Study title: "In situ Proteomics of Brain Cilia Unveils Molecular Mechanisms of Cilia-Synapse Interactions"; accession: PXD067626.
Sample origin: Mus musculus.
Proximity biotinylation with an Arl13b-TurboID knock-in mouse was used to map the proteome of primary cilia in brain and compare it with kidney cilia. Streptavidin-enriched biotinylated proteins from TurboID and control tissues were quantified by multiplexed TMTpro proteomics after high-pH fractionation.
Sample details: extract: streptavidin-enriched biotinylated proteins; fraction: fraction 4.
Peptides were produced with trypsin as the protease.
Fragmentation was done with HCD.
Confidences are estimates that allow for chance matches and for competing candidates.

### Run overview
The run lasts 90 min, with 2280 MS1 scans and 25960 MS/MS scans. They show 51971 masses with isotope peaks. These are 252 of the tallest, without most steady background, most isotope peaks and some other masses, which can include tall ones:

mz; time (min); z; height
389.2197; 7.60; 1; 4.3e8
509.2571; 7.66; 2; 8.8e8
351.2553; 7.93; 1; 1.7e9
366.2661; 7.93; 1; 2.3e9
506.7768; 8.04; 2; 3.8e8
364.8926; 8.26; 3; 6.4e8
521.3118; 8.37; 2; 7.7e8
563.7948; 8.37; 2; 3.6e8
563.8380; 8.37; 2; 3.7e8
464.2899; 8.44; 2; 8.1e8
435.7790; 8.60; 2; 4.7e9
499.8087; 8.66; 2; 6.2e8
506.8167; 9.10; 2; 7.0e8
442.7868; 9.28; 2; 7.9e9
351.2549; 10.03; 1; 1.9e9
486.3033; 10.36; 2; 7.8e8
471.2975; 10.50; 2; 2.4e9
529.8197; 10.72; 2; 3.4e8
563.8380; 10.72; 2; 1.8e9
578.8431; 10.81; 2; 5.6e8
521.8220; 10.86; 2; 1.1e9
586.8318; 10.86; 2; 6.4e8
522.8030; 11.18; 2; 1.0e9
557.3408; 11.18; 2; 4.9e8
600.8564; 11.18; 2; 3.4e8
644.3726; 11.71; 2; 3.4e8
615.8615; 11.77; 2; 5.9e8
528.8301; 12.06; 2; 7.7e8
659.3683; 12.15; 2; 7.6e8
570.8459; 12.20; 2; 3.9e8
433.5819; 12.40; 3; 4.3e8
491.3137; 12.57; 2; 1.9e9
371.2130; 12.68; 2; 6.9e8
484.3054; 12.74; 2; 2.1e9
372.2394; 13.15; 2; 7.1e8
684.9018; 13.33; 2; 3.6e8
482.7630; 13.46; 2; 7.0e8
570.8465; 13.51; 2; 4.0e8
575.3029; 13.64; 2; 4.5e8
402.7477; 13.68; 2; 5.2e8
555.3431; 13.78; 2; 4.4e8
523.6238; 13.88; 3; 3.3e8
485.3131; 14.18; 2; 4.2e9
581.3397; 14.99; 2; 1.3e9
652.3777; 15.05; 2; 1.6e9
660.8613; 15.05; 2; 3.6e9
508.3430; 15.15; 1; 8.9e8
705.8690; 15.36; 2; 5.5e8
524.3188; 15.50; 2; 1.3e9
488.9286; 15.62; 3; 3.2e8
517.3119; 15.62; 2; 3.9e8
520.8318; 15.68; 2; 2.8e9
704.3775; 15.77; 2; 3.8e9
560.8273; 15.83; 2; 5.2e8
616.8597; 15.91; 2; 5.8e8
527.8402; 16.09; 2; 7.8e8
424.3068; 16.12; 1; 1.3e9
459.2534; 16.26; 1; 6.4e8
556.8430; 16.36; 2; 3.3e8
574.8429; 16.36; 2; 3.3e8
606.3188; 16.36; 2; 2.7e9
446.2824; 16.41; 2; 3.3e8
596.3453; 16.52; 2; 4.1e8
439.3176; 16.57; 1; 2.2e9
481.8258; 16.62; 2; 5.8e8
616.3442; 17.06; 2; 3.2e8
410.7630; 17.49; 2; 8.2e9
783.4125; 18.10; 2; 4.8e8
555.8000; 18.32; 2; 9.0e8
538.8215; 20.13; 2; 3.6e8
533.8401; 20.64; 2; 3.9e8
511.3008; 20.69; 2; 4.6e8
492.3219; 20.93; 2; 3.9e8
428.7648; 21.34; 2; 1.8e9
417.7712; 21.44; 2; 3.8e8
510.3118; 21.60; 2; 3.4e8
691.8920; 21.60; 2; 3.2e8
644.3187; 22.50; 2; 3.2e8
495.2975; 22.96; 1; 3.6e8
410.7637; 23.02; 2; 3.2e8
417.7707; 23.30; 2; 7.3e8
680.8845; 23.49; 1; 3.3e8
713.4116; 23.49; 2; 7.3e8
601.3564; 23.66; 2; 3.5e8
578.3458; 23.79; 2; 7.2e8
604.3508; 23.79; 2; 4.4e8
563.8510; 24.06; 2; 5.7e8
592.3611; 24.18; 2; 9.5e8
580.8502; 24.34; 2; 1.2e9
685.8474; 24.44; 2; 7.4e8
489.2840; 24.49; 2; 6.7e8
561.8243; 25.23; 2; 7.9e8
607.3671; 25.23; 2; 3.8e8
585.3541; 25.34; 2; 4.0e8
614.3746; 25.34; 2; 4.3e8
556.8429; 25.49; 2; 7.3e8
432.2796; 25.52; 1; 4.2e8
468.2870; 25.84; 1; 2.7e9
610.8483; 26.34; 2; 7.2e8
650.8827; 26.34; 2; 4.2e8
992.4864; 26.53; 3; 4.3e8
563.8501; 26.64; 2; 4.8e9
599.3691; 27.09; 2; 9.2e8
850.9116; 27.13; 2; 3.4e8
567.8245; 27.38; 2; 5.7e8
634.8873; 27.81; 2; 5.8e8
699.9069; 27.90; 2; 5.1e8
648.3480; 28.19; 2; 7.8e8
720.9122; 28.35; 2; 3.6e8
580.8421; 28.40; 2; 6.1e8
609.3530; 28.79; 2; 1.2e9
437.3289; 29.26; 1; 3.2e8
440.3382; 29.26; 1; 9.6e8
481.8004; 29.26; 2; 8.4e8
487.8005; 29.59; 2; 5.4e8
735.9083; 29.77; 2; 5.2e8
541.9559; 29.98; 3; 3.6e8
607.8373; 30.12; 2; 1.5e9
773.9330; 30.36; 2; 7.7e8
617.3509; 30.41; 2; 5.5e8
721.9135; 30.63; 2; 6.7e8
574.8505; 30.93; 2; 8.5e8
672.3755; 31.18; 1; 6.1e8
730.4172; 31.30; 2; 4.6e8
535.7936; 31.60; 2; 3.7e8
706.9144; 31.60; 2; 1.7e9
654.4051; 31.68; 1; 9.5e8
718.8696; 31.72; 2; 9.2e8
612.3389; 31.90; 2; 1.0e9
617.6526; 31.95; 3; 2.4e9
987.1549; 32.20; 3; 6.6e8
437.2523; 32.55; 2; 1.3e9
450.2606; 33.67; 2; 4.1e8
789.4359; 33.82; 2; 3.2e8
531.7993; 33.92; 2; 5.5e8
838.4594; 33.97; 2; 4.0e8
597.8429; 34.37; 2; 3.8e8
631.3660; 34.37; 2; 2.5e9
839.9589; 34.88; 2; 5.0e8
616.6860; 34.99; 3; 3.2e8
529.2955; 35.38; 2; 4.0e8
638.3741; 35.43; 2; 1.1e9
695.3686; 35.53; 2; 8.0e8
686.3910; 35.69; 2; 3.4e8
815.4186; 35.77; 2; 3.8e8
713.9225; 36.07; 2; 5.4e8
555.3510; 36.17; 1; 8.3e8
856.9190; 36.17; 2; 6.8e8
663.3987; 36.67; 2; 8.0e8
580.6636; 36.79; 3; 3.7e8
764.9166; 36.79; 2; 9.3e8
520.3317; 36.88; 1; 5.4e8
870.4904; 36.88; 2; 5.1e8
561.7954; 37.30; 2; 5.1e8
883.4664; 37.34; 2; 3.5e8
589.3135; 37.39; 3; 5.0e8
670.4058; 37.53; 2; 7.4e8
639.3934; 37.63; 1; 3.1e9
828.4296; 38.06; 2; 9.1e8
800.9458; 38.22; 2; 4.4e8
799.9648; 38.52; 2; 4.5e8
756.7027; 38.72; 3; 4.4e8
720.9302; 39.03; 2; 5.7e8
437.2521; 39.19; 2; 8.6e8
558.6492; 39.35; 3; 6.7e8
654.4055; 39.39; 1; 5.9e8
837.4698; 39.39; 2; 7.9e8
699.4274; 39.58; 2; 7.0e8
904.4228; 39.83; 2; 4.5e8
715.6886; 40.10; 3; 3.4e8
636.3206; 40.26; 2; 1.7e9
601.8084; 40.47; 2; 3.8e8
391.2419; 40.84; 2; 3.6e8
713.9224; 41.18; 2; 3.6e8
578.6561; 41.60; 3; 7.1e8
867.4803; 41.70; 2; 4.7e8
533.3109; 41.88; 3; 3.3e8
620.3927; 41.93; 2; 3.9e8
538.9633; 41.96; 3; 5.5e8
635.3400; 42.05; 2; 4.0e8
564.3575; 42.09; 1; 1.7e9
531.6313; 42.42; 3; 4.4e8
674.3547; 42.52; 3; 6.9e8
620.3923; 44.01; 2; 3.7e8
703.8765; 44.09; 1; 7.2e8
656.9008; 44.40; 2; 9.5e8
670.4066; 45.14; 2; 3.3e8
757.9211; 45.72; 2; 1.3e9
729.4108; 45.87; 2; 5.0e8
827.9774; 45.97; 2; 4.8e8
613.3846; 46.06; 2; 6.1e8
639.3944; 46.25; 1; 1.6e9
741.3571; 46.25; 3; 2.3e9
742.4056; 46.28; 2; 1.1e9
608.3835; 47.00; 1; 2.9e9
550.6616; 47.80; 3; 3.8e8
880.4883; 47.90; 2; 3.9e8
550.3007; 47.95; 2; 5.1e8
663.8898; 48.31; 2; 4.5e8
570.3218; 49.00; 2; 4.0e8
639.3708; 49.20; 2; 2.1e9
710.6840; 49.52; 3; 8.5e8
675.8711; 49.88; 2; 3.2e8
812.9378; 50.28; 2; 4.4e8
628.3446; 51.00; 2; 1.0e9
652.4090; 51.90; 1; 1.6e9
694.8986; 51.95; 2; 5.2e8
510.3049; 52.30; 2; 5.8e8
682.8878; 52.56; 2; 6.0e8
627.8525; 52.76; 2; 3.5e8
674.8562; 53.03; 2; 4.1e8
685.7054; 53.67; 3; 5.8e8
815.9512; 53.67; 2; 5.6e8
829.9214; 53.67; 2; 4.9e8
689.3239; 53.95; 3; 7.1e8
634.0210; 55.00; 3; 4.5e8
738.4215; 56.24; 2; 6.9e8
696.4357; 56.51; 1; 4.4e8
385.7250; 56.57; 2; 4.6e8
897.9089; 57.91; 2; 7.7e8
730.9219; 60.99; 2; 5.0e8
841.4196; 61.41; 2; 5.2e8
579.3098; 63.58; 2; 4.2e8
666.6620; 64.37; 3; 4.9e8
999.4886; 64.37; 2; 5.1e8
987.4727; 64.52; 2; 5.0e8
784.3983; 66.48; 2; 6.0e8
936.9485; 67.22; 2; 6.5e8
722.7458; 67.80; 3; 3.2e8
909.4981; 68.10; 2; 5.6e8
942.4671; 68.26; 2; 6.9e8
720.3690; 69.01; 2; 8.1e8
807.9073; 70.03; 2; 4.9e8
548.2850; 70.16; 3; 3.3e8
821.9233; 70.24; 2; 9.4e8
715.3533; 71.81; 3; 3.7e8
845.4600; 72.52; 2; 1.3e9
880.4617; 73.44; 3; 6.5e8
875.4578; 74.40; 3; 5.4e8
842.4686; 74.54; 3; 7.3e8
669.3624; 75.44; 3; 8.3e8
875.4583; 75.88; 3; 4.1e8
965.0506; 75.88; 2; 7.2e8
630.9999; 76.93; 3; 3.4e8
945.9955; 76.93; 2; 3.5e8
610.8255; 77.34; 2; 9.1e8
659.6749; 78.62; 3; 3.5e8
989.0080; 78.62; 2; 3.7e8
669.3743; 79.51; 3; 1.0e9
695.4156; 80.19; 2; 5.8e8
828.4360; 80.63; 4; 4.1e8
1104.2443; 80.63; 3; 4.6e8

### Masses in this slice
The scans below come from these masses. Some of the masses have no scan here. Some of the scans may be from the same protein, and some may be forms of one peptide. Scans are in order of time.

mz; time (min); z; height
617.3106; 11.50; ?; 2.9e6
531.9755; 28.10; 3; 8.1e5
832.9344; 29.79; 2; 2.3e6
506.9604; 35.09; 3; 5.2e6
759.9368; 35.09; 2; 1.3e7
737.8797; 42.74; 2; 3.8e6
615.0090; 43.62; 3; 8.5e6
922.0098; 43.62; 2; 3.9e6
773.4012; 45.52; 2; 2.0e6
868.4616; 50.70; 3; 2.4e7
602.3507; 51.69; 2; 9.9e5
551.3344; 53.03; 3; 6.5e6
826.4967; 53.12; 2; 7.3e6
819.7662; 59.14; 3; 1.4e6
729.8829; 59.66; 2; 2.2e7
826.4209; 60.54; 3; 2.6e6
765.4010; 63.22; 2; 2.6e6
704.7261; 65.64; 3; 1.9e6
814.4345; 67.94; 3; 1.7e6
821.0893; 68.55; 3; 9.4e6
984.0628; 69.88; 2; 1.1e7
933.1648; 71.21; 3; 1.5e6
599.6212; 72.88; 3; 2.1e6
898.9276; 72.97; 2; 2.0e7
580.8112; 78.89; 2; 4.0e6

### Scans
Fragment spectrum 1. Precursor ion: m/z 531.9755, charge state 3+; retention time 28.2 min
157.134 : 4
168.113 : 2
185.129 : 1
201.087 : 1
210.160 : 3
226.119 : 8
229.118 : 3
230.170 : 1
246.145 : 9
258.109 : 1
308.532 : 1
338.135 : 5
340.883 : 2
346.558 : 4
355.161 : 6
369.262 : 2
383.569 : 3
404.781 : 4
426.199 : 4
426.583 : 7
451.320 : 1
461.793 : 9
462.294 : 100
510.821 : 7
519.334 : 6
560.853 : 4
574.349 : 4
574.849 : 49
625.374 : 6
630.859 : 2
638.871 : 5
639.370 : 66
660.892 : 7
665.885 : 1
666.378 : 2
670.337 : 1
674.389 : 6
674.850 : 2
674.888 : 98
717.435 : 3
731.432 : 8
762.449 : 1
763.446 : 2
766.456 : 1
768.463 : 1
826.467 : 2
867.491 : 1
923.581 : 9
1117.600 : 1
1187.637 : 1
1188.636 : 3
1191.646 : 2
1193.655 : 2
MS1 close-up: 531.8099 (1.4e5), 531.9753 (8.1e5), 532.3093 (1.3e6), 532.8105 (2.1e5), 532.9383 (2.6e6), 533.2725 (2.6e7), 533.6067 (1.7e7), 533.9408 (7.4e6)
Interpretation: [TMTpro]-K[TMTpro]ADPQEAIN
Chance of being right: 0.99
From: Beta-soluble NSF attachment protein (Napb, P28663) (or a close relative)
Fragment ions: 157.13 -> AI-CO internal, 185.13 -> AI internal, 201.09 -> EA internal, 226.12 -> PQ internal, 229.12 -> y2-NH3, 246.15 -> y2, 258.11 -> QE internal, 355.16 -> PQE internal, 369.26 -> b1++, 404.78 -> b2++, 426.20 -> PQEA internal, 462.29 -> b3++, 510.82 -> b4++, 574.85 -> b5++, 630.86 -> b6-NH3++, 639.37 -> b6++, 665.89 -> b7-H2O++, 666.38 -> b7-NH3++, 674.89 -> b7++, 731.43 -> b8++, 923.58 -> b3

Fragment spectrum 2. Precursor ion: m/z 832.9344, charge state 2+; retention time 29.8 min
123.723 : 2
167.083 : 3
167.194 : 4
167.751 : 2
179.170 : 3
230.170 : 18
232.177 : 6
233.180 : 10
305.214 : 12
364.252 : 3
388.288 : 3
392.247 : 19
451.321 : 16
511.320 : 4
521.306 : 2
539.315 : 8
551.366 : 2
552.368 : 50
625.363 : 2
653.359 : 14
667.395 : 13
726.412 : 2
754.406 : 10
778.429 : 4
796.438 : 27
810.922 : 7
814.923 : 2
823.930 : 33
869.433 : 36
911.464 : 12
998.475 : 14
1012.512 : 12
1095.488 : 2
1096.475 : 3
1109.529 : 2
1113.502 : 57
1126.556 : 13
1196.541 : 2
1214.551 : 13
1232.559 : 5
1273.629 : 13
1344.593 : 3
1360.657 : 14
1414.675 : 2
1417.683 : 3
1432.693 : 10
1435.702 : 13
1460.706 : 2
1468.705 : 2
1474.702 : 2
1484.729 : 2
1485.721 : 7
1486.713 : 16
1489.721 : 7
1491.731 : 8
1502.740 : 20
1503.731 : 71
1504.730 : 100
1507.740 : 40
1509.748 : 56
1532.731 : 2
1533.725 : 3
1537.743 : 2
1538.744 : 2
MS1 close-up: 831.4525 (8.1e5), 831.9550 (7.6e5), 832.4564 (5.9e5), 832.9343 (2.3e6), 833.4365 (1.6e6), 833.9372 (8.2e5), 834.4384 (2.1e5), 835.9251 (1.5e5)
Interpretation: [TMTpro]-SFNTDEDTK[TMTpro]
Chance of being right: 0.99
From: UTP--glucose-1-phosphate uridylyltransferase (Ugp2, Q91ZJ5)
Fragment ions: 305.21 -> cleaved tag, 364.25 -> a1, 392.25 -> b1, 451.32 -> y1, 511.32 -> a2, 521.31 -> b2-H2O, 539.32 -> b2, 552.37 -> y2, 625.36 -> a3, 653.36 -> b3, 667.40 -> y3, 726.41 -> a4, 754.41 -> b4, 778.43 -> y4-H2O, 796.44 -> y4, 823.93 -> precursor-H2O++, 869.43 -> b5, 911.46 -> y5, 998.48 -> b6, 1012.51 -> y6, 1095.49 -> b7-H2O, 1096.48 -> b7-NH3, 1109.53 -> y7-NH3, 1113.50 -> b7, 1126.56 -> y7, 1196.54 -> b8-H2O, 1214.55 -> b8, 1273.63 -> y8

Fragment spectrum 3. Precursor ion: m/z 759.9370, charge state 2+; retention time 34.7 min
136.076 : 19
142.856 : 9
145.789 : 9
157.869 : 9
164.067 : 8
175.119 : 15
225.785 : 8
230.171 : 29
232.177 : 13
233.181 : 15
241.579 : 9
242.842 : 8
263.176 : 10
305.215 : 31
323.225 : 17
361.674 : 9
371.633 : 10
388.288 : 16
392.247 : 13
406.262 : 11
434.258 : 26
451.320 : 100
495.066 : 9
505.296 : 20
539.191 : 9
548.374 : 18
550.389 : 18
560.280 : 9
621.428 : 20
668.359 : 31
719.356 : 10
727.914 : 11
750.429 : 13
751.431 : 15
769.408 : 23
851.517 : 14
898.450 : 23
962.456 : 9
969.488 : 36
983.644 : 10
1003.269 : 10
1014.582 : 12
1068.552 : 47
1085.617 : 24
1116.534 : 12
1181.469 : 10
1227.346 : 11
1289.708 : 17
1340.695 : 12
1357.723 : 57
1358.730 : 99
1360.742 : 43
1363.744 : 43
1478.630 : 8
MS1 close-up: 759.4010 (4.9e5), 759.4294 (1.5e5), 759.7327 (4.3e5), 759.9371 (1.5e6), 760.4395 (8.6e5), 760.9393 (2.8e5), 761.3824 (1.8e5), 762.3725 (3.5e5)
Interpretation: [TMTpro]-EAYTEAVK[TMTpro]
Chance of being right: 0.99
From: Beta-soluble NSF attachment protein (Napb, P28663)
Fragment ions: 136.08 -> imm Y, 305.22 -> cleaved tag, 406.26 -> a1, 434.26 -> b1, 451.32 -> y1, 505.30 -> b2, 550.39 -> y2, 621.43 -> y3, 668.36 -> b3, 751.43 -> precursor-NH3++, 769.41 -> b4, 851.52 -> y5, 898.45 -> b5, 969.49 -> b6, 1014.58 -> y6, 1068.55 -> b7, 1085.62 -> y7

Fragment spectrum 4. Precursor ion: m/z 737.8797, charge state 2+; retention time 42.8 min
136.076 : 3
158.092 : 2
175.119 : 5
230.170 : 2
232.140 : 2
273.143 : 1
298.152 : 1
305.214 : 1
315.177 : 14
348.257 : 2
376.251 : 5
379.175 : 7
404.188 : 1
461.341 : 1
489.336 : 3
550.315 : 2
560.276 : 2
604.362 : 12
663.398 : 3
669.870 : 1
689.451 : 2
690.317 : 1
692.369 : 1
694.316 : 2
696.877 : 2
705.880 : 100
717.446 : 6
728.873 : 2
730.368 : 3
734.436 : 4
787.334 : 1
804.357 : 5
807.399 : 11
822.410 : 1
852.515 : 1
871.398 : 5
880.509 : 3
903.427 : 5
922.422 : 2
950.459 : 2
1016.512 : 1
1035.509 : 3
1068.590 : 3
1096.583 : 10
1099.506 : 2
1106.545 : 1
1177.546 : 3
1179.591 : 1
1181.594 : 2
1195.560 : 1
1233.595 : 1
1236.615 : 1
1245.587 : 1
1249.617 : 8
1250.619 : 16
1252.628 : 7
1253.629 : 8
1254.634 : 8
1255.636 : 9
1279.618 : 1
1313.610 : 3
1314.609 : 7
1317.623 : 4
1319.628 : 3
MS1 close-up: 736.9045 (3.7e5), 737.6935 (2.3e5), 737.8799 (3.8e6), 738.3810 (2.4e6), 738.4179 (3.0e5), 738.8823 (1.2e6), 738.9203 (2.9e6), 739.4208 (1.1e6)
Interpretation: [TMTpro]-AIDIYTDM[Oxidation]GR
Chance of being right: 0.99
From: Beta-soluble NSF attachment protein (Napb, P28663)
Fragment ions: 136.08 -> imm Y, 158.09 -> y1-NH3, 175.12 -> y1, 232.14 -> y2, 305.21 -> cleaved tag, 315.18 -> y3-CH4SO, 348.26 -> a1, 376.25 -> b1, 379.18 -> y3, 461.34 -> a2, 489.34 -> b2, 604.36 -> b3, 689.45 -> a4, 694.32 -> y6-CH4SO, 705.88 -> precursor-CH4SO++, 717.45 -> b4, 728.87 -> precursor-H2O++, 807.40 -> y7-CH4SO, 852.52 -> a5, 871.40 -> y7, 880.51 -> b5, 922.42 -> y8-CH4SO, 1035.51 -> y9-CH4SO, 1068.59 -> a7, 1096.58 -> b7, 1099.51 -> y9

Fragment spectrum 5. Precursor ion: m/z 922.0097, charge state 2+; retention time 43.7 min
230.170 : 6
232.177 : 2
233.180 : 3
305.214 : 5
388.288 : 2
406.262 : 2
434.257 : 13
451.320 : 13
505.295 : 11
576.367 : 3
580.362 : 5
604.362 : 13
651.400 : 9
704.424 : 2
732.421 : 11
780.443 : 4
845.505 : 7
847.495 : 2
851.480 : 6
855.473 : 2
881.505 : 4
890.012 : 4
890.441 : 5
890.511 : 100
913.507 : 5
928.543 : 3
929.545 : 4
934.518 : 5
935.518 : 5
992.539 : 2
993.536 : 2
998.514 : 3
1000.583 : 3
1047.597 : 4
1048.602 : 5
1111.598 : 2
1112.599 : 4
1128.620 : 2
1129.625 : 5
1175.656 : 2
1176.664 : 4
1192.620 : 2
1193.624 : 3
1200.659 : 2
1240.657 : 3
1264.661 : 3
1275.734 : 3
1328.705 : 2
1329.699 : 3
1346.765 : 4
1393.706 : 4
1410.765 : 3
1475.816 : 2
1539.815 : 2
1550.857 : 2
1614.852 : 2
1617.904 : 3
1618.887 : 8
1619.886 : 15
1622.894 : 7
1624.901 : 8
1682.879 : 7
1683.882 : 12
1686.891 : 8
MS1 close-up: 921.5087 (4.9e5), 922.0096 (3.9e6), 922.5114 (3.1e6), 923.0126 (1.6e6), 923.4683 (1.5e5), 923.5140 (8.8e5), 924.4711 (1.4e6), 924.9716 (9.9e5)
Interpretation: [TMTpro]-EAVQLM[Oxidation]AEAEK[TMTpro]
Chance of being right: 0.99
From: Beta-soluble NSF attachment protein (Napb, P28663)
Fragment ions: 305.21 -> cleaved tag, 406.26 -> a1, 434.26 -> b1, 451.32 -> y1, 505.30 -> b2, 576.37 -> a3, 580.36 -> y2, 604.36 -> b3, 651.40 -> y3, 704.42 -> a4, 732.42 -> b4, 780.44 -> y4, 845.51 -> b5, 851.48 -> y5, 890.01 -> precursor-CH4SO++, 928.54 -> b6-CH4SO, 934.52 -> y6-CH4SO, 935.52 -> y6-CH4SO isotope, 992.54 -> b6, 993.54 -> b6 isotope, 998.51 -> y6, 1047.60 -> y7-CH4SO, 1111.60 -> y7, 1128.62 -> b8-CH4SO, 1175.66 -> y8-CH4SO, 1192.62 -> b8, 1193.62 -> b8 isotope, 1328.71 -> b10-CH4SO

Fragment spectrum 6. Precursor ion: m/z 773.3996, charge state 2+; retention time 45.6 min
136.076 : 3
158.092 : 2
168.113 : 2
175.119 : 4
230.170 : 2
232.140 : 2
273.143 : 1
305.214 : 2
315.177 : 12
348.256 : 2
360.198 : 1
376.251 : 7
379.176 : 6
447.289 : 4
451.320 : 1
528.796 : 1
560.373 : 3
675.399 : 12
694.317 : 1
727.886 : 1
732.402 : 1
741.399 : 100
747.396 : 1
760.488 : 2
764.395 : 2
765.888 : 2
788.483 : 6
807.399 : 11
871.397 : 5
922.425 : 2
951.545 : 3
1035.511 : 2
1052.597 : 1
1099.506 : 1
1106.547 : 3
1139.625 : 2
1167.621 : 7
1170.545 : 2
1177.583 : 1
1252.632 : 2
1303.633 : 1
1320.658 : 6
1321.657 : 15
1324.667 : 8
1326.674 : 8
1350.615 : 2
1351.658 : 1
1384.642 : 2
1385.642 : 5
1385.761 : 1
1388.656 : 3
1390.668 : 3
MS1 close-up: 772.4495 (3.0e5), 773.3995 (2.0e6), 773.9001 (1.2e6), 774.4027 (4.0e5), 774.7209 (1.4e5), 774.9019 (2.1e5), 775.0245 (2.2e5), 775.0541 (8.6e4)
Against scan 4, the neutral mass is about 71.04 Da heavier. Recurring here: scan 4's b1, y1, y2, y3, y7 and y9. Moved by the same mass: scan 4's b2 to 560.37 (b3 here), b3 to 675.40 (b4 here), b4 to 788.48 (b5 here), b5 to 951.55 (b6 here), b7 to 1167.62 (b8 here).
Interpretation: [TMTpro]-AAIDIYTDM[Oxidation]GR
Chance of being right: 0.99
From: Beta-soluble NSF attachment protein (Napb, P28663)
Fragment ions: 136.08 -> imm Y, 158.09 -> y1-NH3, 175.12 -> y1, 232.14 -> y2, 305.21 -> cleaved tag, 315.18 -> y3-CH4SO, 348.26 -> a1, 376.25 -> b1, 379.18 -> y3, 447.29 -> b2, 560.37 -> b3, 675.40 -> b4, 694.32 -> y6-CH4SO, 741.40 -> precursor-CH4SO++, 760.49 -> a5, 764.40 -> precursor-H2O++, 788.48 -> b5, 807.40 -> y7-CH4SO, 871.40 -> y7, 922.43 -> y8-CH4SO, 951.55 -> b6, 1035.51 -> y9-CH4SO, 1052.60 -> b7, 1099.51 -> y9, 1106.55 -> y10-CH4SO, 1139.63 -> a8, 1167.62 -> b8, 1170.55 -> y10

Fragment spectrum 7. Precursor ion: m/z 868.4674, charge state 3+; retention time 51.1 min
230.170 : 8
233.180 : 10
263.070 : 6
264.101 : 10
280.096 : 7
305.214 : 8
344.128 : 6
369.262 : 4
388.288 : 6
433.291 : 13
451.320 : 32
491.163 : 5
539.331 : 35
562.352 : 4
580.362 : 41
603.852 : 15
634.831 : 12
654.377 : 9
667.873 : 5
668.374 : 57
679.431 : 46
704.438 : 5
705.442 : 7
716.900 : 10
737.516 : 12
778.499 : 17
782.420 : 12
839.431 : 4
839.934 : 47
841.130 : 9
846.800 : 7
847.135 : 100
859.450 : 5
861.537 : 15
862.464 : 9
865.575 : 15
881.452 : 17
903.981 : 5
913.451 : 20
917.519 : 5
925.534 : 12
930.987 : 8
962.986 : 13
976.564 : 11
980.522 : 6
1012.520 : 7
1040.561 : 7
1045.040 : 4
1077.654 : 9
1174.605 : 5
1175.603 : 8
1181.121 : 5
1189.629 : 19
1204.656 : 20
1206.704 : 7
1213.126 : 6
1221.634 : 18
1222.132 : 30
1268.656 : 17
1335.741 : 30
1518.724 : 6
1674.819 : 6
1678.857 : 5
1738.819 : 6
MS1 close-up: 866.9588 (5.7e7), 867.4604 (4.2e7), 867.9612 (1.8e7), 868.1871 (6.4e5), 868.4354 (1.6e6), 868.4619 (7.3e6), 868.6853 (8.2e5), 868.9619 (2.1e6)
Interpretation: [TMTpro]-K[TMTpro]QPDEEPMDM[Oxidation]VVEK[TMTpro]
Chance of being right: 0.99
From: Protein O-GlcNAcase (Oga, Q9EQQ9)
Fragment ions: 263.07 -> DM[Oxidation] internal, 305.21 -> cleaved tag, 344.13 -> PMD internal, 369.26 -> b1++, 433.29 -> b2++, 451.32 -> y1, 491.16 -> PMDM[Oxidation] internal, 539.33 -> b4++, 562.35 -> y2-H2O, 580.36 -> y2, 603.85 -> b5++, 634.83 -> y8++, 668.37 -> b6++, 679.43 -> y3, 716.90 -> b7++, 737.52 -> b1, 778.50 -> y4, 782.42 -> b8++, 839.93 -> b9++, 847.14 -> precursor-CH4SO+++, 861.54 -> y5-CH4SO, 862.46 -> precursor-H2O+++, 865.58 -> b2, 913.45 -> b10++, 925.53 -> y5, 962.99 -> b11++, 976.56 -> y6-CH4SO, 1012.52 -> b12++, 1040.56 -> y6, 1077.65 -> b4, 1204.66 -> y8-CH4SO, 1206.70 -> b5, 1268.66 -> y8, 1335.74 -> b6, 1674.82 -> y12-CH4SO, 1678.86 -> b9, 1738.82 -> y12

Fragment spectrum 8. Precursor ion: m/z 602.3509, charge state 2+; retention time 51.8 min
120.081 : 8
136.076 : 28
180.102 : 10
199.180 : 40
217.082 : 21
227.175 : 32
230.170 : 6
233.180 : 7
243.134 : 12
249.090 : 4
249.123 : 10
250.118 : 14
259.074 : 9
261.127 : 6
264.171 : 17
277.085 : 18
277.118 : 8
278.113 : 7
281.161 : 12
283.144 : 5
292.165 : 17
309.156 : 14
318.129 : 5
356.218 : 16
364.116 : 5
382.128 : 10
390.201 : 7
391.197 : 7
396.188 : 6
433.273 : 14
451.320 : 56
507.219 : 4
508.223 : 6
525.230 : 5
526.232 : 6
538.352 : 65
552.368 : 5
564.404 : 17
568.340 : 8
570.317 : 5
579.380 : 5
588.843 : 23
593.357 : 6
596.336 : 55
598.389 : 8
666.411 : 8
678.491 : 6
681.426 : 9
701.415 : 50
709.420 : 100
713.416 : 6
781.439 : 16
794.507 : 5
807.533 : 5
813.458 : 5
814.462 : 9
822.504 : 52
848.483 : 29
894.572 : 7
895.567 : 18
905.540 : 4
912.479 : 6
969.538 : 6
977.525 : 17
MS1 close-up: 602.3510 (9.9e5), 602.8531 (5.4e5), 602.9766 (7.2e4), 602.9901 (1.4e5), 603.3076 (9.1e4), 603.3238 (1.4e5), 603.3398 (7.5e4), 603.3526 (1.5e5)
Interpretation: ILEFYSK[TMTpro]
Chance of being right: 0.98
From: Protein O-GlcNAcase (Oga, Q9EQQ9)
Fragment ions: 120.08 -> imm F, 136.08 -> imm Y, 199.18 -> a2, 227.18 -> b2, 356.22 -> b3, 390.20 -> LEF internal, 451.32 -> y1, 538.35 -> y2, 701.42 -> y3, 848.48 -> y4, 977.53 -> y5

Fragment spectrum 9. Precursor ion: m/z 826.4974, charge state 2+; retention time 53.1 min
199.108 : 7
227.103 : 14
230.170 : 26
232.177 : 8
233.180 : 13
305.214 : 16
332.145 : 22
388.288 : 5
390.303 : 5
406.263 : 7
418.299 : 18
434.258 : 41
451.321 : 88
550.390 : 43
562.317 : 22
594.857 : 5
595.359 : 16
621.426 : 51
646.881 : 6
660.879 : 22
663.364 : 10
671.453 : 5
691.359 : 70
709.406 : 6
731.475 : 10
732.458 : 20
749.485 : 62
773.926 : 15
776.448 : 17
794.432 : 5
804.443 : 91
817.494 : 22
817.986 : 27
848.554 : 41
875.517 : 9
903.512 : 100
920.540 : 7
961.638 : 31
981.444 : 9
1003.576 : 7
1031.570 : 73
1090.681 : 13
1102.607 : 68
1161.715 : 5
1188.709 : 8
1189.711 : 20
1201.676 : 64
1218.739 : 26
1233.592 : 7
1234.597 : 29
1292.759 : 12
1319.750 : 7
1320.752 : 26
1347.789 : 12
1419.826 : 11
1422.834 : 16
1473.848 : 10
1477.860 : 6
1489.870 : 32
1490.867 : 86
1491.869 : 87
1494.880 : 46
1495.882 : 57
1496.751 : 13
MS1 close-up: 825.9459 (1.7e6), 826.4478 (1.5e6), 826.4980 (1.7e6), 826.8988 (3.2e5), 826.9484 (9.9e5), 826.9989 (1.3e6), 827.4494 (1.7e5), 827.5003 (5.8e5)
Interpretation: [TMTpro]-EQELVQAVK[TMTpro]
Chance of being right: 0.99
From: Caskin-1 (Caskin1, Q6P9K8)
Fragment ions: 305.21 -> cleaved tag, 406.26 -> a1, 434.26 -> b1, 451.32 -> y1, 550.39 -> y2, 562.32 -> b2, 621.43 -> y3, 663.36 -> a3, 691.36 -> b3, 731.48 -> y4-H2O, 732.46 -> y4-NH3, 749.49 -> y4, 776.45 -> a4, 804.44 -> b4, 817.49 -> precursor-H2O++, 817.99 -> precursor-NH3++, 848.55 -> y5, 875.52 -> a5, 903.51 -> b5, 961.64 -> y6, 1003.58 -> a6, 1031.57 -> b6, 1090.68 -> y7, 1102.61 -> b7, 1201.68 -> b8, 1218.74 -> y8

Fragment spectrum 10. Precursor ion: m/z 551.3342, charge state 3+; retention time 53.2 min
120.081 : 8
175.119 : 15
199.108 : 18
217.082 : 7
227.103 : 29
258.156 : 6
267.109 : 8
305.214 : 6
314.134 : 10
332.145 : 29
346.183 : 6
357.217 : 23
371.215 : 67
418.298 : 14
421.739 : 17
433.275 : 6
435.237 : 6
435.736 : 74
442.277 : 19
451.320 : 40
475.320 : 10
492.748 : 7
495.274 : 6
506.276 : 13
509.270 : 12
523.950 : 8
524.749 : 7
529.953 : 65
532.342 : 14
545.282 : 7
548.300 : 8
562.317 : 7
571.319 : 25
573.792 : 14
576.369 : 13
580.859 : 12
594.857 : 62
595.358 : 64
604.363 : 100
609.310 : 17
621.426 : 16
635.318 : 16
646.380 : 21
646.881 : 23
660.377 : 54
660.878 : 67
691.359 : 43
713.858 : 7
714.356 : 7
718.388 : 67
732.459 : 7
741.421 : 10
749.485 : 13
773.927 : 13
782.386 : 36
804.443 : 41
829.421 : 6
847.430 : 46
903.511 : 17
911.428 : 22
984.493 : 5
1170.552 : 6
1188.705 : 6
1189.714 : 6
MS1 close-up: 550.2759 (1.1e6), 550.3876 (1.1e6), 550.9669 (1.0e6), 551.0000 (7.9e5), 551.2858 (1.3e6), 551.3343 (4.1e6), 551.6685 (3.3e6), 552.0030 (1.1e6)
Same neutral mass as scan 9, in a different charge state and at about the same time. Recurring here: scan 9's b2, b3, b4, b5, y1, y3 and y4.
Interpretation: [TMTpro]-EQELVQAVK[TMTpro]
Chance of being right: 0.90
From: Caskin-1 (Caskin1, Q6P9K8)
Fragment ions: 305.21 -> cleaved tag, 451.32 -> y1, 562.32 -> b2, 621.43 -> y3, 691.36 -> b3, 732.46 -> y4-NH3, 749.49 -> y4, 804.44 -> b4, 903.51 -> b5

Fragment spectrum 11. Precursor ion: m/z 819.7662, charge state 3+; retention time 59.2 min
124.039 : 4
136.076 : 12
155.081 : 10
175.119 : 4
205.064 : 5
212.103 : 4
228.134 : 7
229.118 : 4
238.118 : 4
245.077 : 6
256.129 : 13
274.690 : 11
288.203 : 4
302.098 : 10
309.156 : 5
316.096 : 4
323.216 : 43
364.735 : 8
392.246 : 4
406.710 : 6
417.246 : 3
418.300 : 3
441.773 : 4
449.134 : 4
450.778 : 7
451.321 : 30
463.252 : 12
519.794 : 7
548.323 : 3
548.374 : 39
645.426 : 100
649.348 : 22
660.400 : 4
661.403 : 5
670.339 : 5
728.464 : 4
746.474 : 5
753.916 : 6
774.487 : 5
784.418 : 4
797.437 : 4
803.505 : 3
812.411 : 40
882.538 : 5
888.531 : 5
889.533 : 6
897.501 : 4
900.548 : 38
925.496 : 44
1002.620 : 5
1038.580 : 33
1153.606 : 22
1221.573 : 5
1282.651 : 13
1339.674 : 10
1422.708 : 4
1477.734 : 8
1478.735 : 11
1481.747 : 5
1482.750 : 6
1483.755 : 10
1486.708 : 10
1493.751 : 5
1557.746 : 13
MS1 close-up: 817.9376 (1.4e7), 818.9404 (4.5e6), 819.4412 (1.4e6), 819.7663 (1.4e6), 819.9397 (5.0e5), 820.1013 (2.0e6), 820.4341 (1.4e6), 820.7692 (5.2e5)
Interpretation: [TMTpro]-SQEYLLDEGM[Oxidation]APGTPPK[TMTpro]
Chance of being right: 0.99
From: Caskin-1 (Caskin1, Q6P9K8)
Fragment ions: 136.08 -> imm Y, 155.08 -> PG internal, 205.06 -> GM[Oxidation] internal, 229.12 -> LD internal, 238.12 -> PGT-H2O internal, 245.08 -> DE internal, 256.13 -> PGT internal, 274.69 -> y2++, 302.10 -> DEG internal, 323.22 -> y3++, 364.74 -> y4-H2O++, 392.25 -> b1, 441.77 -> y6-H2O++, 449.13 -> DEGM[Oxidation] internal, 450.78 -> y6++, 451.32 -> y1, 548.37 -> y2, 645.43 -> y3, 649.35 -> b3, 728.46 -> y4-H2O, 746.47 -> y4, 784.42 -> a4, 812.41 -> b4, 882.54 -> y6-H2O, 897.50 -> a5, 900.55 -> y6, 925.50 -> b5, 1038.58 -> b6, 1153.61 -> b7, 1282.65 -> b8, 1339.67 -> b9, 1422.71 -> b10-CH4SO, 1486.71 -> b10, 1493.75 -> b11-CH4SO, 1557.75 -> b11

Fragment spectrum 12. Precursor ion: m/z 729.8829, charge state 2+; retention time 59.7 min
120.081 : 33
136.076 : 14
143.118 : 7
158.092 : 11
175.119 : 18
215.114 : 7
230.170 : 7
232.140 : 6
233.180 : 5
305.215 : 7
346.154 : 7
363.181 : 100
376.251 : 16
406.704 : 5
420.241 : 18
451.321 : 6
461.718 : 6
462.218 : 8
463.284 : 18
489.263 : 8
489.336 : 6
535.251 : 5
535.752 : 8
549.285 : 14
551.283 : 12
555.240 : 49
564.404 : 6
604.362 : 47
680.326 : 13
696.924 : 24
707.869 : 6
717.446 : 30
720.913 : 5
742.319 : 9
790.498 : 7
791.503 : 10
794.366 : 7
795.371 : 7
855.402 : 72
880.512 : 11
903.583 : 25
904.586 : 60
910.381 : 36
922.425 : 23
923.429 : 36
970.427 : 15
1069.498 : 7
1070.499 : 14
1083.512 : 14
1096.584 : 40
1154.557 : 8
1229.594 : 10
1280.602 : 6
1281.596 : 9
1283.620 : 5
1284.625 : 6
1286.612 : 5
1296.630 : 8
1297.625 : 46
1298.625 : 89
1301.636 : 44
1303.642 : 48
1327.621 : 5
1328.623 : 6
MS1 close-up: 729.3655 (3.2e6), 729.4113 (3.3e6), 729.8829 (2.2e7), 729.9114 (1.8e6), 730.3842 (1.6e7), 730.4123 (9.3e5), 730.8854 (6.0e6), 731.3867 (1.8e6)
Relative to scan 4, this peptide measures about 15.99 Da lighter. Shared peaks include scan 4's b1, b2, b3, b4, b5, b7, y1 and y2. Moved by the same mass: scan 4's y3 to 363.18, y7 to 855.40, y9 to 1083.51.
Interpretation: [TMTpro]-AIDIYTDMGR
Chance of being right: 0.99
From: Beta-soluble NSF attachment protein (Napb, P28663)
Fragment ions: 136.08 -> imm Y, 158.09 -> y1-NH3, 175.12 -> y1, 215.11 -> y2-NH3, 232.14 -> y2, 305.22 -> cleaved tag, 346.15 -> y3-NH3, 363.18 -> y3, 376.25 -> b1, 489.34 -> b2, 604.36 -> b3, 717.45 -> b4, 742.32 -> y6, 855.40 -> y7, 880.51 -> b5, 970.43 -> y8, 1083.51 -> y9, 1096.58 -> b7

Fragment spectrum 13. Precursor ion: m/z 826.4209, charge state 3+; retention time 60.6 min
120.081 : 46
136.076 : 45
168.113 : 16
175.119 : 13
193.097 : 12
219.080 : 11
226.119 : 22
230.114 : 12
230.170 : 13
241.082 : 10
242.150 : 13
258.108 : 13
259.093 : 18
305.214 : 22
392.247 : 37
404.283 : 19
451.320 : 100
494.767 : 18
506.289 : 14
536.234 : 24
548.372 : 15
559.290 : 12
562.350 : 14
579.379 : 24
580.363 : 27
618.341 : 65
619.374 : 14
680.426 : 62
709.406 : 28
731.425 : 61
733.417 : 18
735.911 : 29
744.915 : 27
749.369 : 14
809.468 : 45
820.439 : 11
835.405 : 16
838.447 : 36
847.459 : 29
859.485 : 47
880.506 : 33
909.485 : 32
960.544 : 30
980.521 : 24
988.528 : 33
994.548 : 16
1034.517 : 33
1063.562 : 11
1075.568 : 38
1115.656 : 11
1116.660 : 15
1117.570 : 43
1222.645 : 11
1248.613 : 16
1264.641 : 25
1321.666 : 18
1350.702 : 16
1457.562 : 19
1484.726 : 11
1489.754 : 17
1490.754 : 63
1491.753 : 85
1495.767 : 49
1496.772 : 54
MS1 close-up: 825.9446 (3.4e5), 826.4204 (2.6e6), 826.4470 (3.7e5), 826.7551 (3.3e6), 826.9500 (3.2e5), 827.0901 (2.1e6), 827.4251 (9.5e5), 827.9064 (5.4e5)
Interpretation: [TMTpro]-SNLNNIDFQM[Oxidation]AAEEEK[TMTpro]
Chance of being right: 0.99
From: Adenylosuccinate lyase (Adsl, P54822)
Fragment ions: 120.08 -> imm F, 305.21 -> cleaved tag, 392.25 -> b1, 451.32 -> y1, 506.29 -> b2, 562.35 -> y2-H2O, 580.36 -> y2, 619.37 -> b3, 709.41 -> y3, 733.42 -> b4, 820.44 -> y4-H2O, 838.45 -> y4, 847.46 -> b5, 909.49 -> y5, 960.54 -> b6, 980.52 -> y6, 1063.56 -> y7-CH4SO, 1075.57 -> b7, 1222.65 -> b8, 1350.70 -> b9
Likely also present: [TMTpro]-SPELQEEFGYNAETQK[TMTpro] (3+, m/z 826.76): 579.38 -> y2, 618.34 -> b3, 680.43 -> y3, 731.43 -> b4, 809.47 -> y4, 859.49 -> b5, 880.51 -> y5, 988.53 -> b6, 994.55 -> y6, 1117.57 -> b7, 1264.64 -> b8, 1321.67 -> b9, 1484.73 -> b10, 1490.75 -> y10

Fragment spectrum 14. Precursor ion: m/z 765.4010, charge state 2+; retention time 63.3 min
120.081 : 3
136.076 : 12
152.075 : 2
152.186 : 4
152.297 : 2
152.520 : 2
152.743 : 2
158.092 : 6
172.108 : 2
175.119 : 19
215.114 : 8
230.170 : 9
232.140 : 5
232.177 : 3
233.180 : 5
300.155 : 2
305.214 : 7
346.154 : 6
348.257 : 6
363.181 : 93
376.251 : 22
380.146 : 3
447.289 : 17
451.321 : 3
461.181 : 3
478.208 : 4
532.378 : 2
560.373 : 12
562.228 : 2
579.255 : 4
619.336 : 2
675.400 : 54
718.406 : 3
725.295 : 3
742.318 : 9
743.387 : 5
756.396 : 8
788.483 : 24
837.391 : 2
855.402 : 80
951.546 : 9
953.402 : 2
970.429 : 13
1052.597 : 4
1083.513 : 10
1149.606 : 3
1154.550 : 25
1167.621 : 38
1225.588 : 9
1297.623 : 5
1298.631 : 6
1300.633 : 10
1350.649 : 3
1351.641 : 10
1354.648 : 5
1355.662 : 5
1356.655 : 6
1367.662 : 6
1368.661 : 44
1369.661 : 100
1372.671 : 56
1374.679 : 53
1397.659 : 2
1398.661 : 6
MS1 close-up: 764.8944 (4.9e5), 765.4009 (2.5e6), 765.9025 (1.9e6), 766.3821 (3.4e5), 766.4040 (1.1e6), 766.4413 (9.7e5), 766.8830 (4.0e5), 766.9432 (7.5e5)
Against scan 6, the neutral mass is about 16.00 Da lighter. Shared peaks include that scan's b3, b4, b5, b6, b7, b8, y1 and y2. Moved by the same mass: scan 6's y3 to 363.18, y7 to 855.40, y9 to 1083.51, y10 to 1154.55.
Interpretation: [TMTpro]-AAIDIYTDMGR
Chance of being right: 0.99
From: Beta-soluble NSF attachment protein (Napb, P28663)
Fragment ions: 136.08 -> imm Y, 158.09 -> y1-NH3, 175.12 -> y1, 215.11 -> y2-NH3, 232.14 -> y2, 300.16 -> AID internal, 305.21 -> cleaved tag, 346.15 -> y3-NH3, 348.26 -> a1, 363.18 -> y3, 376.25 -> b1, 380.15 -> YTD internal, 447.29 -> b2, 461.18 -> y4-NH3, 478.21 -> y4, 532.38 -> a3, 560.37 -> b3, 562.23 -> y5-NH3, 579.26 -> y5, 675.40 -> b4, 725.30 -> y6-NH3, 742.32 -> y6, 756.40 -> precursor-H2O++, 788.48 -> b5, 837.39 -> y7-H2O, 855.40 -> y7, 951.55 -> b6, 953.40 -> y8-NH3, 970.43 -> y8, 1052.60 -> b7, 1083.51 -> y9, 1149.61 -> b8-H2O, 1154.55 -> y10, 1167.62 -> b8

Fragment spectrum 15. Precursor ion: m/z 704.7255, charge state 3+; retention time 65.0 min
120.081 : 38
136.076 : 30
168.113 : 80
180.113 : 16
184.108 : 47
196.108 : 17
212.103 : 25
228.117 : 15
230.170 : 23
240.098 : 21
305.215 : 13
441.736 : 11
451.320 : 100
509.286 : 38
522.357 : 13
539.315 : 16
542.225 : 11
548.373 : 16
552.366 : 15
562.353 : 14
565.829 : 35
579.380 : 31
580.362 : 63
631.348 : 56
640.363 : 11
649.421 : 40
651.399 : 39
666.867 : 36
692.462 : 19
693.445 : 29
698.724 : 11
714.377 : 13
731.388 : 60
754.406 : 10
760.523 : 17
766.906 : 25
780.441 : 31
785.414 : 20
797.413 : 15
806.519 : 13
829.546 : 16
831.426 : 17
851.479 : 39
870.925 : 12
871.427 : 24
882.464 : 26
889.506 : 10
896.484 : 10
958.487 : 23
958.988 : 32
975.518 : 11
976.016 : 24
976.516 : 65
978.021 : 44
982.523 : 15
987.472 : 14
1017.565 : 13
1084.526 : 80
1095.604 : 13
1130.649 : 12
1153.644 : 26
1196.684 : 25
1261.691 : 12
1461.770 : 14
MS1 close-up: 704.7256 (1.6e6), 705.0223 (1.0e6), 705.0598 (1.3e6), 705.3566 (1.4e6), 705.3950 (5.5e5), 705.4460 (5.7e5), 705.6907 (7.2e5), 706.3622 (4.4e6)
Against scan 5, this peptide measures about 269.15 Da heavier. Recurring here: that scan's y1, y2, y3, y4 and y5. Shifted by that mass: that scan's b6 to 1261.69 (b8 here), b8 to 1461.77 (b10 here).
Interpretation: [TMTpro]-EREAVQLMAEAEK[TMTpro]
Chance of being right: 0.98
From: Beta-soluble NSF attachment protein (Napb, P28663)
Fragment ions: 305.22 -> cleaved tag, 451.32 -> y1, 509.29 -> b6++, 562.35 -> y2-H2O, 565.83 -> b7++, 580.36 -> y2, 631.35 -> b8++, 651.40 -> y3, 666.87 -> b9++, 698.72 -> precursor-H2O+++, 731.39 -> b10++, 766.91 -> b11++, 780.44 -> y4, 831.43 -> b12++, 851.48 -> y5, 889.51 -> b5, 982.52 -> y6, 1017.57 -> b6, 1095.60 -> y7, 1130.65 -> b7, 1261.69 -> b8, 1461.77 -> b10

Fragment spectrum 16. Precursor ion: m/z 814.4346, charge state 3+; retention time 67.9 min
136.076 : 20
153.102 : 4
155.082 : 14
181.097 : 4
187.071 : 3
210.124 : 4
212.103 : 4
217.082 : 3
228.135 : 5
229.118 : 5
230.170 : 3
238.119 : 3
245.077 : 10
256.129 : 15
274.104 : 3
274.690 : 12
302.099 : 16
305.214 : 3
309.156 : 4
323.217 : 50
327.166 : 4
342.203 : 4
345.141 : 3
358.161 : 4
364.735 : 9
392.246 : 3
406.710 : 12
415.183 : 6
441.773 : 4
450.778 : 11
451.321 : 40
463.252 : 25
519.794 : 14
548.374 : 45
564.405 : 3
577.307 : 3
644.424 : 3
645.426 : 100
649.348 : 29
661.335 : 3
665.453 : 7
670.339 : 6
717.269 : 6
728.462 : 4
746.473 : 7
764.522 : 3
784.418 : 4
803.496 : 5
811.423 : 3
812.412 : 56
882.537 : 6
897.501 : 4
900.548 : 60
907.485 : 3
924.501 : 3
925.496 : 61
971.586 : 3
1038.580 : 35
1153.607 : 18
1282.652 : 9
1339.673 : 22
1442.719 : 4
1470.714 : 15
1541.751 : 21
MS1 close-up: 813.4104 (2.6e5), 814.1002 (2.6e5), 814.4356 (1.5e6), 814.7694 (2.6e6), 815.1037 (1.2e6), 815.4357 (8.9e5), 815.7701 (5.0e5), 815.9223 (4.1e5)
Against scan 11, the neutral mass is about 15.99 Da lighter. Recurring here: that scan's y1, y2, y2++, y3, y3++, y4, y6 and y6++. Moved by the same mass: scan 11's b10 to 1470.71, b11 to 1541.75.
Interpretation: [TMTpro]-SQEYLLDEGMAPGTPPK[TMTpro]
Chance of being right: 0.99
From: Caskin-1 (Caskin1, Q6P9K8)
Fragment ions: 136.08 -> imm Y, 155.08 -> PG internal, 187.07 -> EG internal, 217.08 -> DE-CO internal, 229.12 -> LD internal, 238.12 -> PGT-H2O internal, 245.08 -> DE internal, 256.13 -> PGT internal, 274.69 -> y2++, 302.10 -> DEG internal, 305.21 -> cleaved tag, 323.22 -> y3++, 327.17 -> APGT internal, 342.20 -> LLD internal, 358.16 -> LDE internal, 364.74 -> y4-H2O++, 392.25 -> b1, 415.18 -> LDEG internal, 441.77 -> y6-H2O++, 450.78 -> y6++, 451.32 -> y1, 548.37 -> y2, 645.43 -> y3, 649.35 -> b3, 728.46 -> y4-H2O, 746.47 -> y4, 784.42 -> a4, 803.50 -> y5, 812.41 -> b4, 882.54 -> y6-H2O, 897.50 -> a5, 900.55 -> y6, 907.49 -> b5-H2O, 925.50 -> b5, 971.59 -> y7, 1038.58 -> b6, 1153.61 -> b7, 1282.65 -> b8, 1339.67 -> b9, 1442.72 -> a10, 1470.71 -> b10, 1541.75 -> b11

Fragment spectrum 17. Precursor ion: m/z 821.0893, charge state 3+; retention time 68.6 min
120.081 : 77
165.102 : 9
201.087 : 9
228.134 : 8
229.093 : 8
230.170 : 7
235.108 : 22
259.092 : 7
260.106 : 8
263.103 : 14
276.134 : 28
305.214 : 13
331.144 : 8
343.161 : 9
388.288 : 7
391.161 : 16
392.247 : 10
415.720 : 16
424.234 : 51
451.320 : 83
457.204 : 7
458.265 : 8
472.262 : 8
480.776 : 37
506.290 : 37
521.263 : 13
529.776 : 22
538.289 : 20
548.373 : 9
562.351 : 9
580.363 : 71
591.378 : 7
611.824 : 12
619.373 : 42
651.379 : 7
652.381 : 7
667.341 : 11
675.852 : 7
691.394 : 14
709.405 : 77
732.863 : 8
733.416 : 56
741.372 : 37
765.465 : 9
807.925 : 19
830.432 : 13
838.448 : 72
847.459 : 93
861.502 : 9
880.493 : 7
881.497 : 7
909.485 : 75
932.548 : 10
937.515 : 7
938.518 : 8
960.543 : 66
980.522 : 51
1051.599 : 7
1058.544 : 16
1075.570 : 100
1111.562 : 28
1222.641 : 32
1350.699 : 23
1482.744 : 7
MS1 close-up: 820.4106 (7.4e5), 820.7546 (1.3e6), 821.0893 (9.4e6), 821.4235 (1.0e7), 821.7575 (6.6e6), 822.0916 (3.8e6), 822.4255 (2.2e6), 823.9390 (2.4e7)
Against scan 13, this peptide measures about 15.99 Da lighter. The peaks in common include that scan's b8, b9, y1, y2, y3, y4, y5 and y6.
Interpretation: [TMTpro]-SNLNNIDFQMAAEEEK[TMTpro]
Chance of being right: 0.99
From: Adenylosuccinate lyase (Adsl, P54822)
Fragment ions: 120.08 -> imm F, 201.09 -> AE internal, 228.13 -> NL internal, 229.09 -> NN internal, 235.11 -> DF-CO internal, 259.09 -> EE internal, 260.11 -> QM internal, 263.10 -> DF internal, 276.13 -> FQ internal, 305.21 -> cleaved tag, 331.14 -> QMA internal, 343.16 -> NID internal, 391.16 -> DFQ internal, 392.25 -> b1, 451.32 -> y1, 457.20 -> NNID internal, 506.29 -> b2, 562.35 -> y2-H2O, 580.36 -> y2, 591.38 -> a3, 619.37 -> b3, 691.39 -> y3-H2O, 709.41 -> y3, 733.42 -> b4, 830.43 -> b5-NH3, 838.45 -> y4, 847.46 -> b5, 909.49 -> y5, 932.55 -> a6, 960.54 -> b6, 980.52 -> y6, 1058.54 -> b7-NH3, 1075.57 -> b7, 1111.56 -> y7, 1222.64 -> b8, 1350.70 -> b9

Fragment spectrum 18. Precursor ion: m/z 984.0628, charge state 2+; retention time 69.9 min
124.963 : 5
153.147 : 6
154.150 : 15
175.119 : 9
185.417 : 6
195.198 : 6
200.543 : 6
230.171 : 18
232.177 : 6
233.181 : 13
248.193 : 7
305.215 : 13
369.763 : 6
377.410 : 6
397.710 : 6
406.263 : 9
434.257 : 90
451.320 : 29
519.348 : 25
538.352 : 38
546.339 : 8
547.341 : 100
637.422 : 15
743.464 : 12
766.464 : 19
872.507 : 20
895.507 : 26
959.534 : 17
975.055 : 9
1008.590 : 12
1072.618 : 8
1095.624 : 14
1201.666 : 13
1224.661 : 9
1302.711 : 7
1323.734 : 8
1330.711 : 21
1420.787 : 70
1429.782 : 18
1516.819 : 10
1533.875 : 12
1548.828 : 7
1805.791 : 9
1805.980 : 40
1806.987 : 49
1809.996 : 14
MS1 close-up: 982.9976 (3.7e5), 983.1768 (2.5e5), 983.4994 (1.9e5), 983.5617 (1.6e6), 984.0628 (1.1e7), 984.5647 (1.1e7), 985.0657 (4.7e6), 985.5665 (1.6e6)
Interpretation: [TMTpro]-EIPVESIEEVSK[TMTpro]
Chance of being right: 0.99
From: Protein O-GlcNAcase (Oga, Q9EQQ9)
Fragment ions: 305.22 -> cleaved tag, 406.26 -> a1, 434.26 -> b1, 451.32 -> y1, 519.35 -> a2, 538.35 -> y2, 547.34 -> b2, 637.42 -> y3, 743.46 -> b4, 766.46 -> y4, 872.51 -> b5, 895.51 -> y5, 959.53 -> b6, 975.06 -> precursor-H2O++, 1008.59 -> y6, 1072.62 -> b7, 1095.62 -> y7, 1201.67 -> b8, 1224.66 -> y8, 1302.71 -> a9, 1323.73 -> y9, 1330.71 -> b9, 1420.79 -> y10, 1429.78 -> b10, 1516.82 -> b11, 1533.88 -> y11

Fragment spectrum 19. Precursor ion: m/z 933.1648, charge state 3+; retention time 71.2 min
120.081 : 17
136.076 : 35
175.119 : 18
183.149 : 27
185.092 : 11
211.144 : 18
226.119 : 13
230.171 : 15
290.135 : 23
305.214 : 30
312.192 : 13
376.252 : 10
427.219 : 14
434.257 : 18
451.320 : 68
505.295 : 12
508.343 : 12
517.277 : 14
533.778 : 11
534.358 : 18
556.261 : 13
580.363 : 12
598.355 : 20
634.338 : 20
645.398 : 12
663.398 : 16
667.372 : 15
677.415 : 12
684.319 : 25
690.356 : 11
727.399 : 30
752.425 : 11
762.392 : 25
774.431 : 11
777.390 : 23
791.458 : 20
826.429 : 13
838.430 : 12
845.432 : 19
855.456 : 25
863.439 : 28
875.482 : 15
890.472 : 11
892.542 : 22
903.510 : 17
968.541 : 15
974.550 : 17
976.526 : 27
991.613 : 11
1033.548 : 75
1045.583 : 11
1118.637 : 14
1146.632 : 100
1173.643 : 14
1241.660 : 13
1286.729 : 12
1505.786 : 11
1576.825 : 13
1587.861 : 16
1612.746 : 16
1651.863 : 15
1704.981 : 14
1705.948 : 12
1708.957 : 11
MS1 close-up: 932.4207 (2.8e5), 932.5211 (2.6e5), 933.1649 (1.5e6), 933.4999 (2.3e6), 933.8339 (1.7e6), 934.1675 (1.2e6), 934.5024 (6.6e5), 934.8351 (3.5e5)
Interpretation: [TMTpro]-EAEQTLGLPITDEQIQEM[Oxidation]K[TMTpro]
Chance of being right: 0.99
From: Adenylosuccinate lyase (Adsl, P54822)
Fragment ions: 183.15 -> LP-CO internal, 211.14 -> LP internal, 305.21 -> cleaved tag, 312.19 -> PIT internal, 427.22 -> PITD internal, 434.26 -> b1, 451.32 -> y1, 505.30 -> b2, 534.36 -> y2-CH4SO, 556.26 -> PITDE internal, 598.36 -> y2, 634.34 -> b3, 663.40 -> y3-CH4SO, 684.32 -> PITDEQ internal, 727.40 -> y3, 762.39 -> b4, 791.46 -> y4-CH4SO, 826.43 -> y11++, 838.43 -> y4-NH3, 845.43 -> b5-H2O, 855.46 -> y4, 863.44 -> b5, 968.54 -> y5, 976.53 -> b6, 1033.55 -> b7, 1118.64 -> a8, 1146.63 -> b8, 1587.86 -> y11-CH4SO, 1651.86 -> y11

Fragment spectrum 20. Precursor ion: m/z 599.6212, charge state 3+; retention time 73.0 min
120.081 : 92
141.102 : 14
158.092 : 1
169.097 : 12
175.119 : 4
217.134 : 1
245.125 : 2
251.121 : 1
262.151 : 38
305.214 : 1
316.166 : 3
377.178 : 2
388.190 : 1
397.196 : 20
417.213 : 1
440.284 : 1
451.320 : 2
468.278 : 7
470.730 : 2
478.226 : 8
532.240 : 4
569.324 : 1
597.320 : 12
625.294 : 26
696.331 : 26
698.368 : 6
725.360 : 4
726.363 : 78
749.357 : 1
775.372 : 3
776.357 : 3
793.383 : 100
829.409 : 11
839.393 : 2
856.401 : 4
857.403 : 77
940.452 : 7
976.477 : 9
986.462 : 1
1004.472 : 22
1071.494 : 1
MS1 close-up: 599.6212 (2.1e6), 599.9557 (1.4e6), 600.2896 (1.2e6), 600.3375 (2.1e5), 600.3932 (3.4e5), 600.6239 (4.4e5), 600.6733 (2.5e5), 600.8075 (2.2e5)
Interpretation: [TMTpro]-YEEMFPAFTDSR
Chance of being right: 0.99
From: Beta-soluble NSF attachment protein (Napb, P28663)
Fragment ions: 120.08 -> imm F, 141.10 -> PA-CO internal, 158.09 -> y1-NH3, 169.10 -> PA internal, 175.12 -> y1, 245.13 -> y2-NH3, 262.15 -> y2, 305.21 -> cleaved tag, 316.17 -> FPA internal, 377.18 -> y3, 388.19 -> y7-H2O++, 397.20 -> y7++, 417.21 -> PAFT internal, 440.28 -> a1, 468.28 -> b1, 470.73 -> y8++, 478.23 -> y4, 532.24 -> PAFTD internal, 569.32 -> a2, 597.32 -> b2, 625.29 -> y5, 696.33 -> y6, 698.37 -> a3, 726.36 -> b3, 775.37 -> y7-H2O, 776.36 -> y7-NH3, 793.38 -> y7, 829.41 -> a4, 839.39 -> b4-H2O, 857.40 -> b4, 940.45 -> y8, 976.48 -> a5, 986.46 -> b5-H2O, 1004.47 -> b5, 1071.49 -> y9

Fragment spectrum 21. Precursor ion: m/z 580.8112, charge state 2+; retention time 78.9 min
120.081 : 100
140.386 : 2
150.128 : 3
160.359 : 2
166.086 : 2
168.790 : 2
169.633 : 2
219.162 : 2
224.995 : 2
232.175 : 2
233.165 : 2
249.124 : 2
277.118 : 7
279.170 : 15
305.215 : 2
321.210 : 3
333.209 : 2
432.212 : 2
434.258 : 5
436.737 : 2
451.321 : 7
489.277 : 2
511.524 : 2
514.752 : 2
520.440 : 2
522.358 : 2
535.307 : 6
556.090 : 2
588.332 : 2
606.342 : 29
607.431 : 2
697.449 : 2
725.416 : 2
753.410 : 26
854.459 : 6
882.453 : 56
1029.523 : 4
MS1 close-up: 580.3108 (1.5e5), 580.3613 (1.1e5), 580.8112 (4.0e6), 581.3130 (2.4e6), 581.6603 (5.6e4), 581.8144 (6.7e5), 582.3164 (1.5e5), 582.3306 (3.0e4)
Interpretation: [TMTpro]-ETAFEFL
Chance of being right: 0.98
From: Malate dehydrogenase, cytoplasmic (Mdh1, P14152)
Fragment ions: 120.08 -> imm F, 249.12 -> FE-CO internal, 277.12 -> FE internal, 279.17 -> y2, 305.22 -> cleaved tag, 434.26 -> b1, 535.31 -> b2, 588.33 -> b3-H2O, 606.34 -> b3, 725.42 -> a4, 753.41 -> b4, 854.46 -> a5, 882.45 -> b5, 1029.52 -> b6

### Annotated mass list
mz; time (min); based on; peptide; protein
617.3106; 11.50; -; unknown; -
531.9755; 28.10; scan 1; [TMTpro]-K[TMTpro]ADPQEAIN; Napb (or a close relative)
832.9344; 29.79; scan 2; [TMTpro]-SFNTDEDTK[TMTpro]; Ugp2
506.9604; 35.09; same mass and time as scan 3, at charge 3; [TMTpro]-EAYTEAVK[TMTpro]; Napb
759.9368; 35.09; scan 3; [TMTpro]-EAYTEAVK[TMTpro]; Napb
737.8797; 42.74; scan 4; [TMTpro]-AIDIYTDM[Oxidation]GR; Napb
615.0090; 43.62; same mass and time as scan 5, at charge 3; [TMTpro]-EAVQLM[Oxidation]AEAEK[TMTpro]; Napb
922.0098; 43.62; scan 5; [TMTpro]-EAVQLM[Oxidation]AEAEK[TMTpro]; Napb
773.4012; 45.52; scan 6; [TMTpro]-AAIDIYTDM[Oxidation]GR; Napb
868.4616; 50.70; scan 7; [TMTpro]-K[TMTpro]QPDEEPMDM[Oxidation]VVEK[TMTpro]; Oga
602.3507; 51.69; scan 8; ILEFYSK[TMTpro]; Oga
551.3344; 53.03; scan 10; [TMTpro]-EQELVQAVK[TMTpro]; Caskin1
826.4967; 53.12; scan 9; [TMTpro]-EQELVQAVK[TMTpro]; Caskin1
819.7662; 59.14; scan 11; [TMTpro]-SQEYLLDEGM[Oxidation]APGTPPK[TMTpro]; Caskin1
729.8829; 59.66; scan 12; [TMTpro]-AIDIYTDMGR; Napb
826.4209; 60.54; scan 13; [TMTpro]-SNLNNIDFQM[Oxidation]AAEEEK[TMTpro]; Adsl
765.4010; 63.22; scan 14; [TMTpro]-AAIDIYTDMGR; Napb
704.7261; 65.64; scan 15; [TMTpro]-EREAVQLMAEAEK[TMTpro]; Napb
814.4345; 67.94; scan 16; [TMTpro]-SQEYLLDEGMAPGTPPK[TMTpro]; Caskin1
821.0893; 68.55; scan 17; [TMTpro]-SNLNNIDFQMAAEEEK[TMTpro]; Adsl
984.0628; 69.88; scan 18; [TMTpro]-EIPVESIEEVSK[TMTpro]; Oga
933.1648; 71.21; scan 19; [TMTpro]-EAEQTLGLPITDEQIQEM[Oxidation]K[TMTpro]; Adsl
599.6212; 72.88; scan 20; [TMTpro]-YEEMFPAFTDSR; Napb
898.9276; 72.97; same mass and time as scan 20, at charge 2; [TMTpro]-YEEMFPAFTDSR; Napb
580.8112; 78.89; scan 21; [TMTpro]-ETAFEFL; Mdh1

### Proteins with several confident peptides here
- Scans 1, 3, 4, 5, 6, 12, 14, 15 and 20: 7 peptides of Beta-soluble NSF attachment protein (Napb, P28663). These scans cover residues 7-19, 94-102, 106-116, 228-239 and 257-264 of its 298 residues. 1 of the peptides could also come from a close relative.
- Scans 7, 8 and 18: 3 peptides of Protein O-GlcNAcase (Oga, Q9EQQ9). These scans cover residues 258-269, 458-471 and 887-893 of its 916 residues.
- Scans 9, 10, 11 and 16: 2 peptides of Caskin-1 (Caskin1, Q6P9K8). These scans cover residues 4-12 and 728-744 of its 1431 residues.
- Scans 13, 17 and 19: 2 peptides of Adenylosuccinate lyase (Adsl, P54822). These scans cover residues 48-82 of its 484 residues.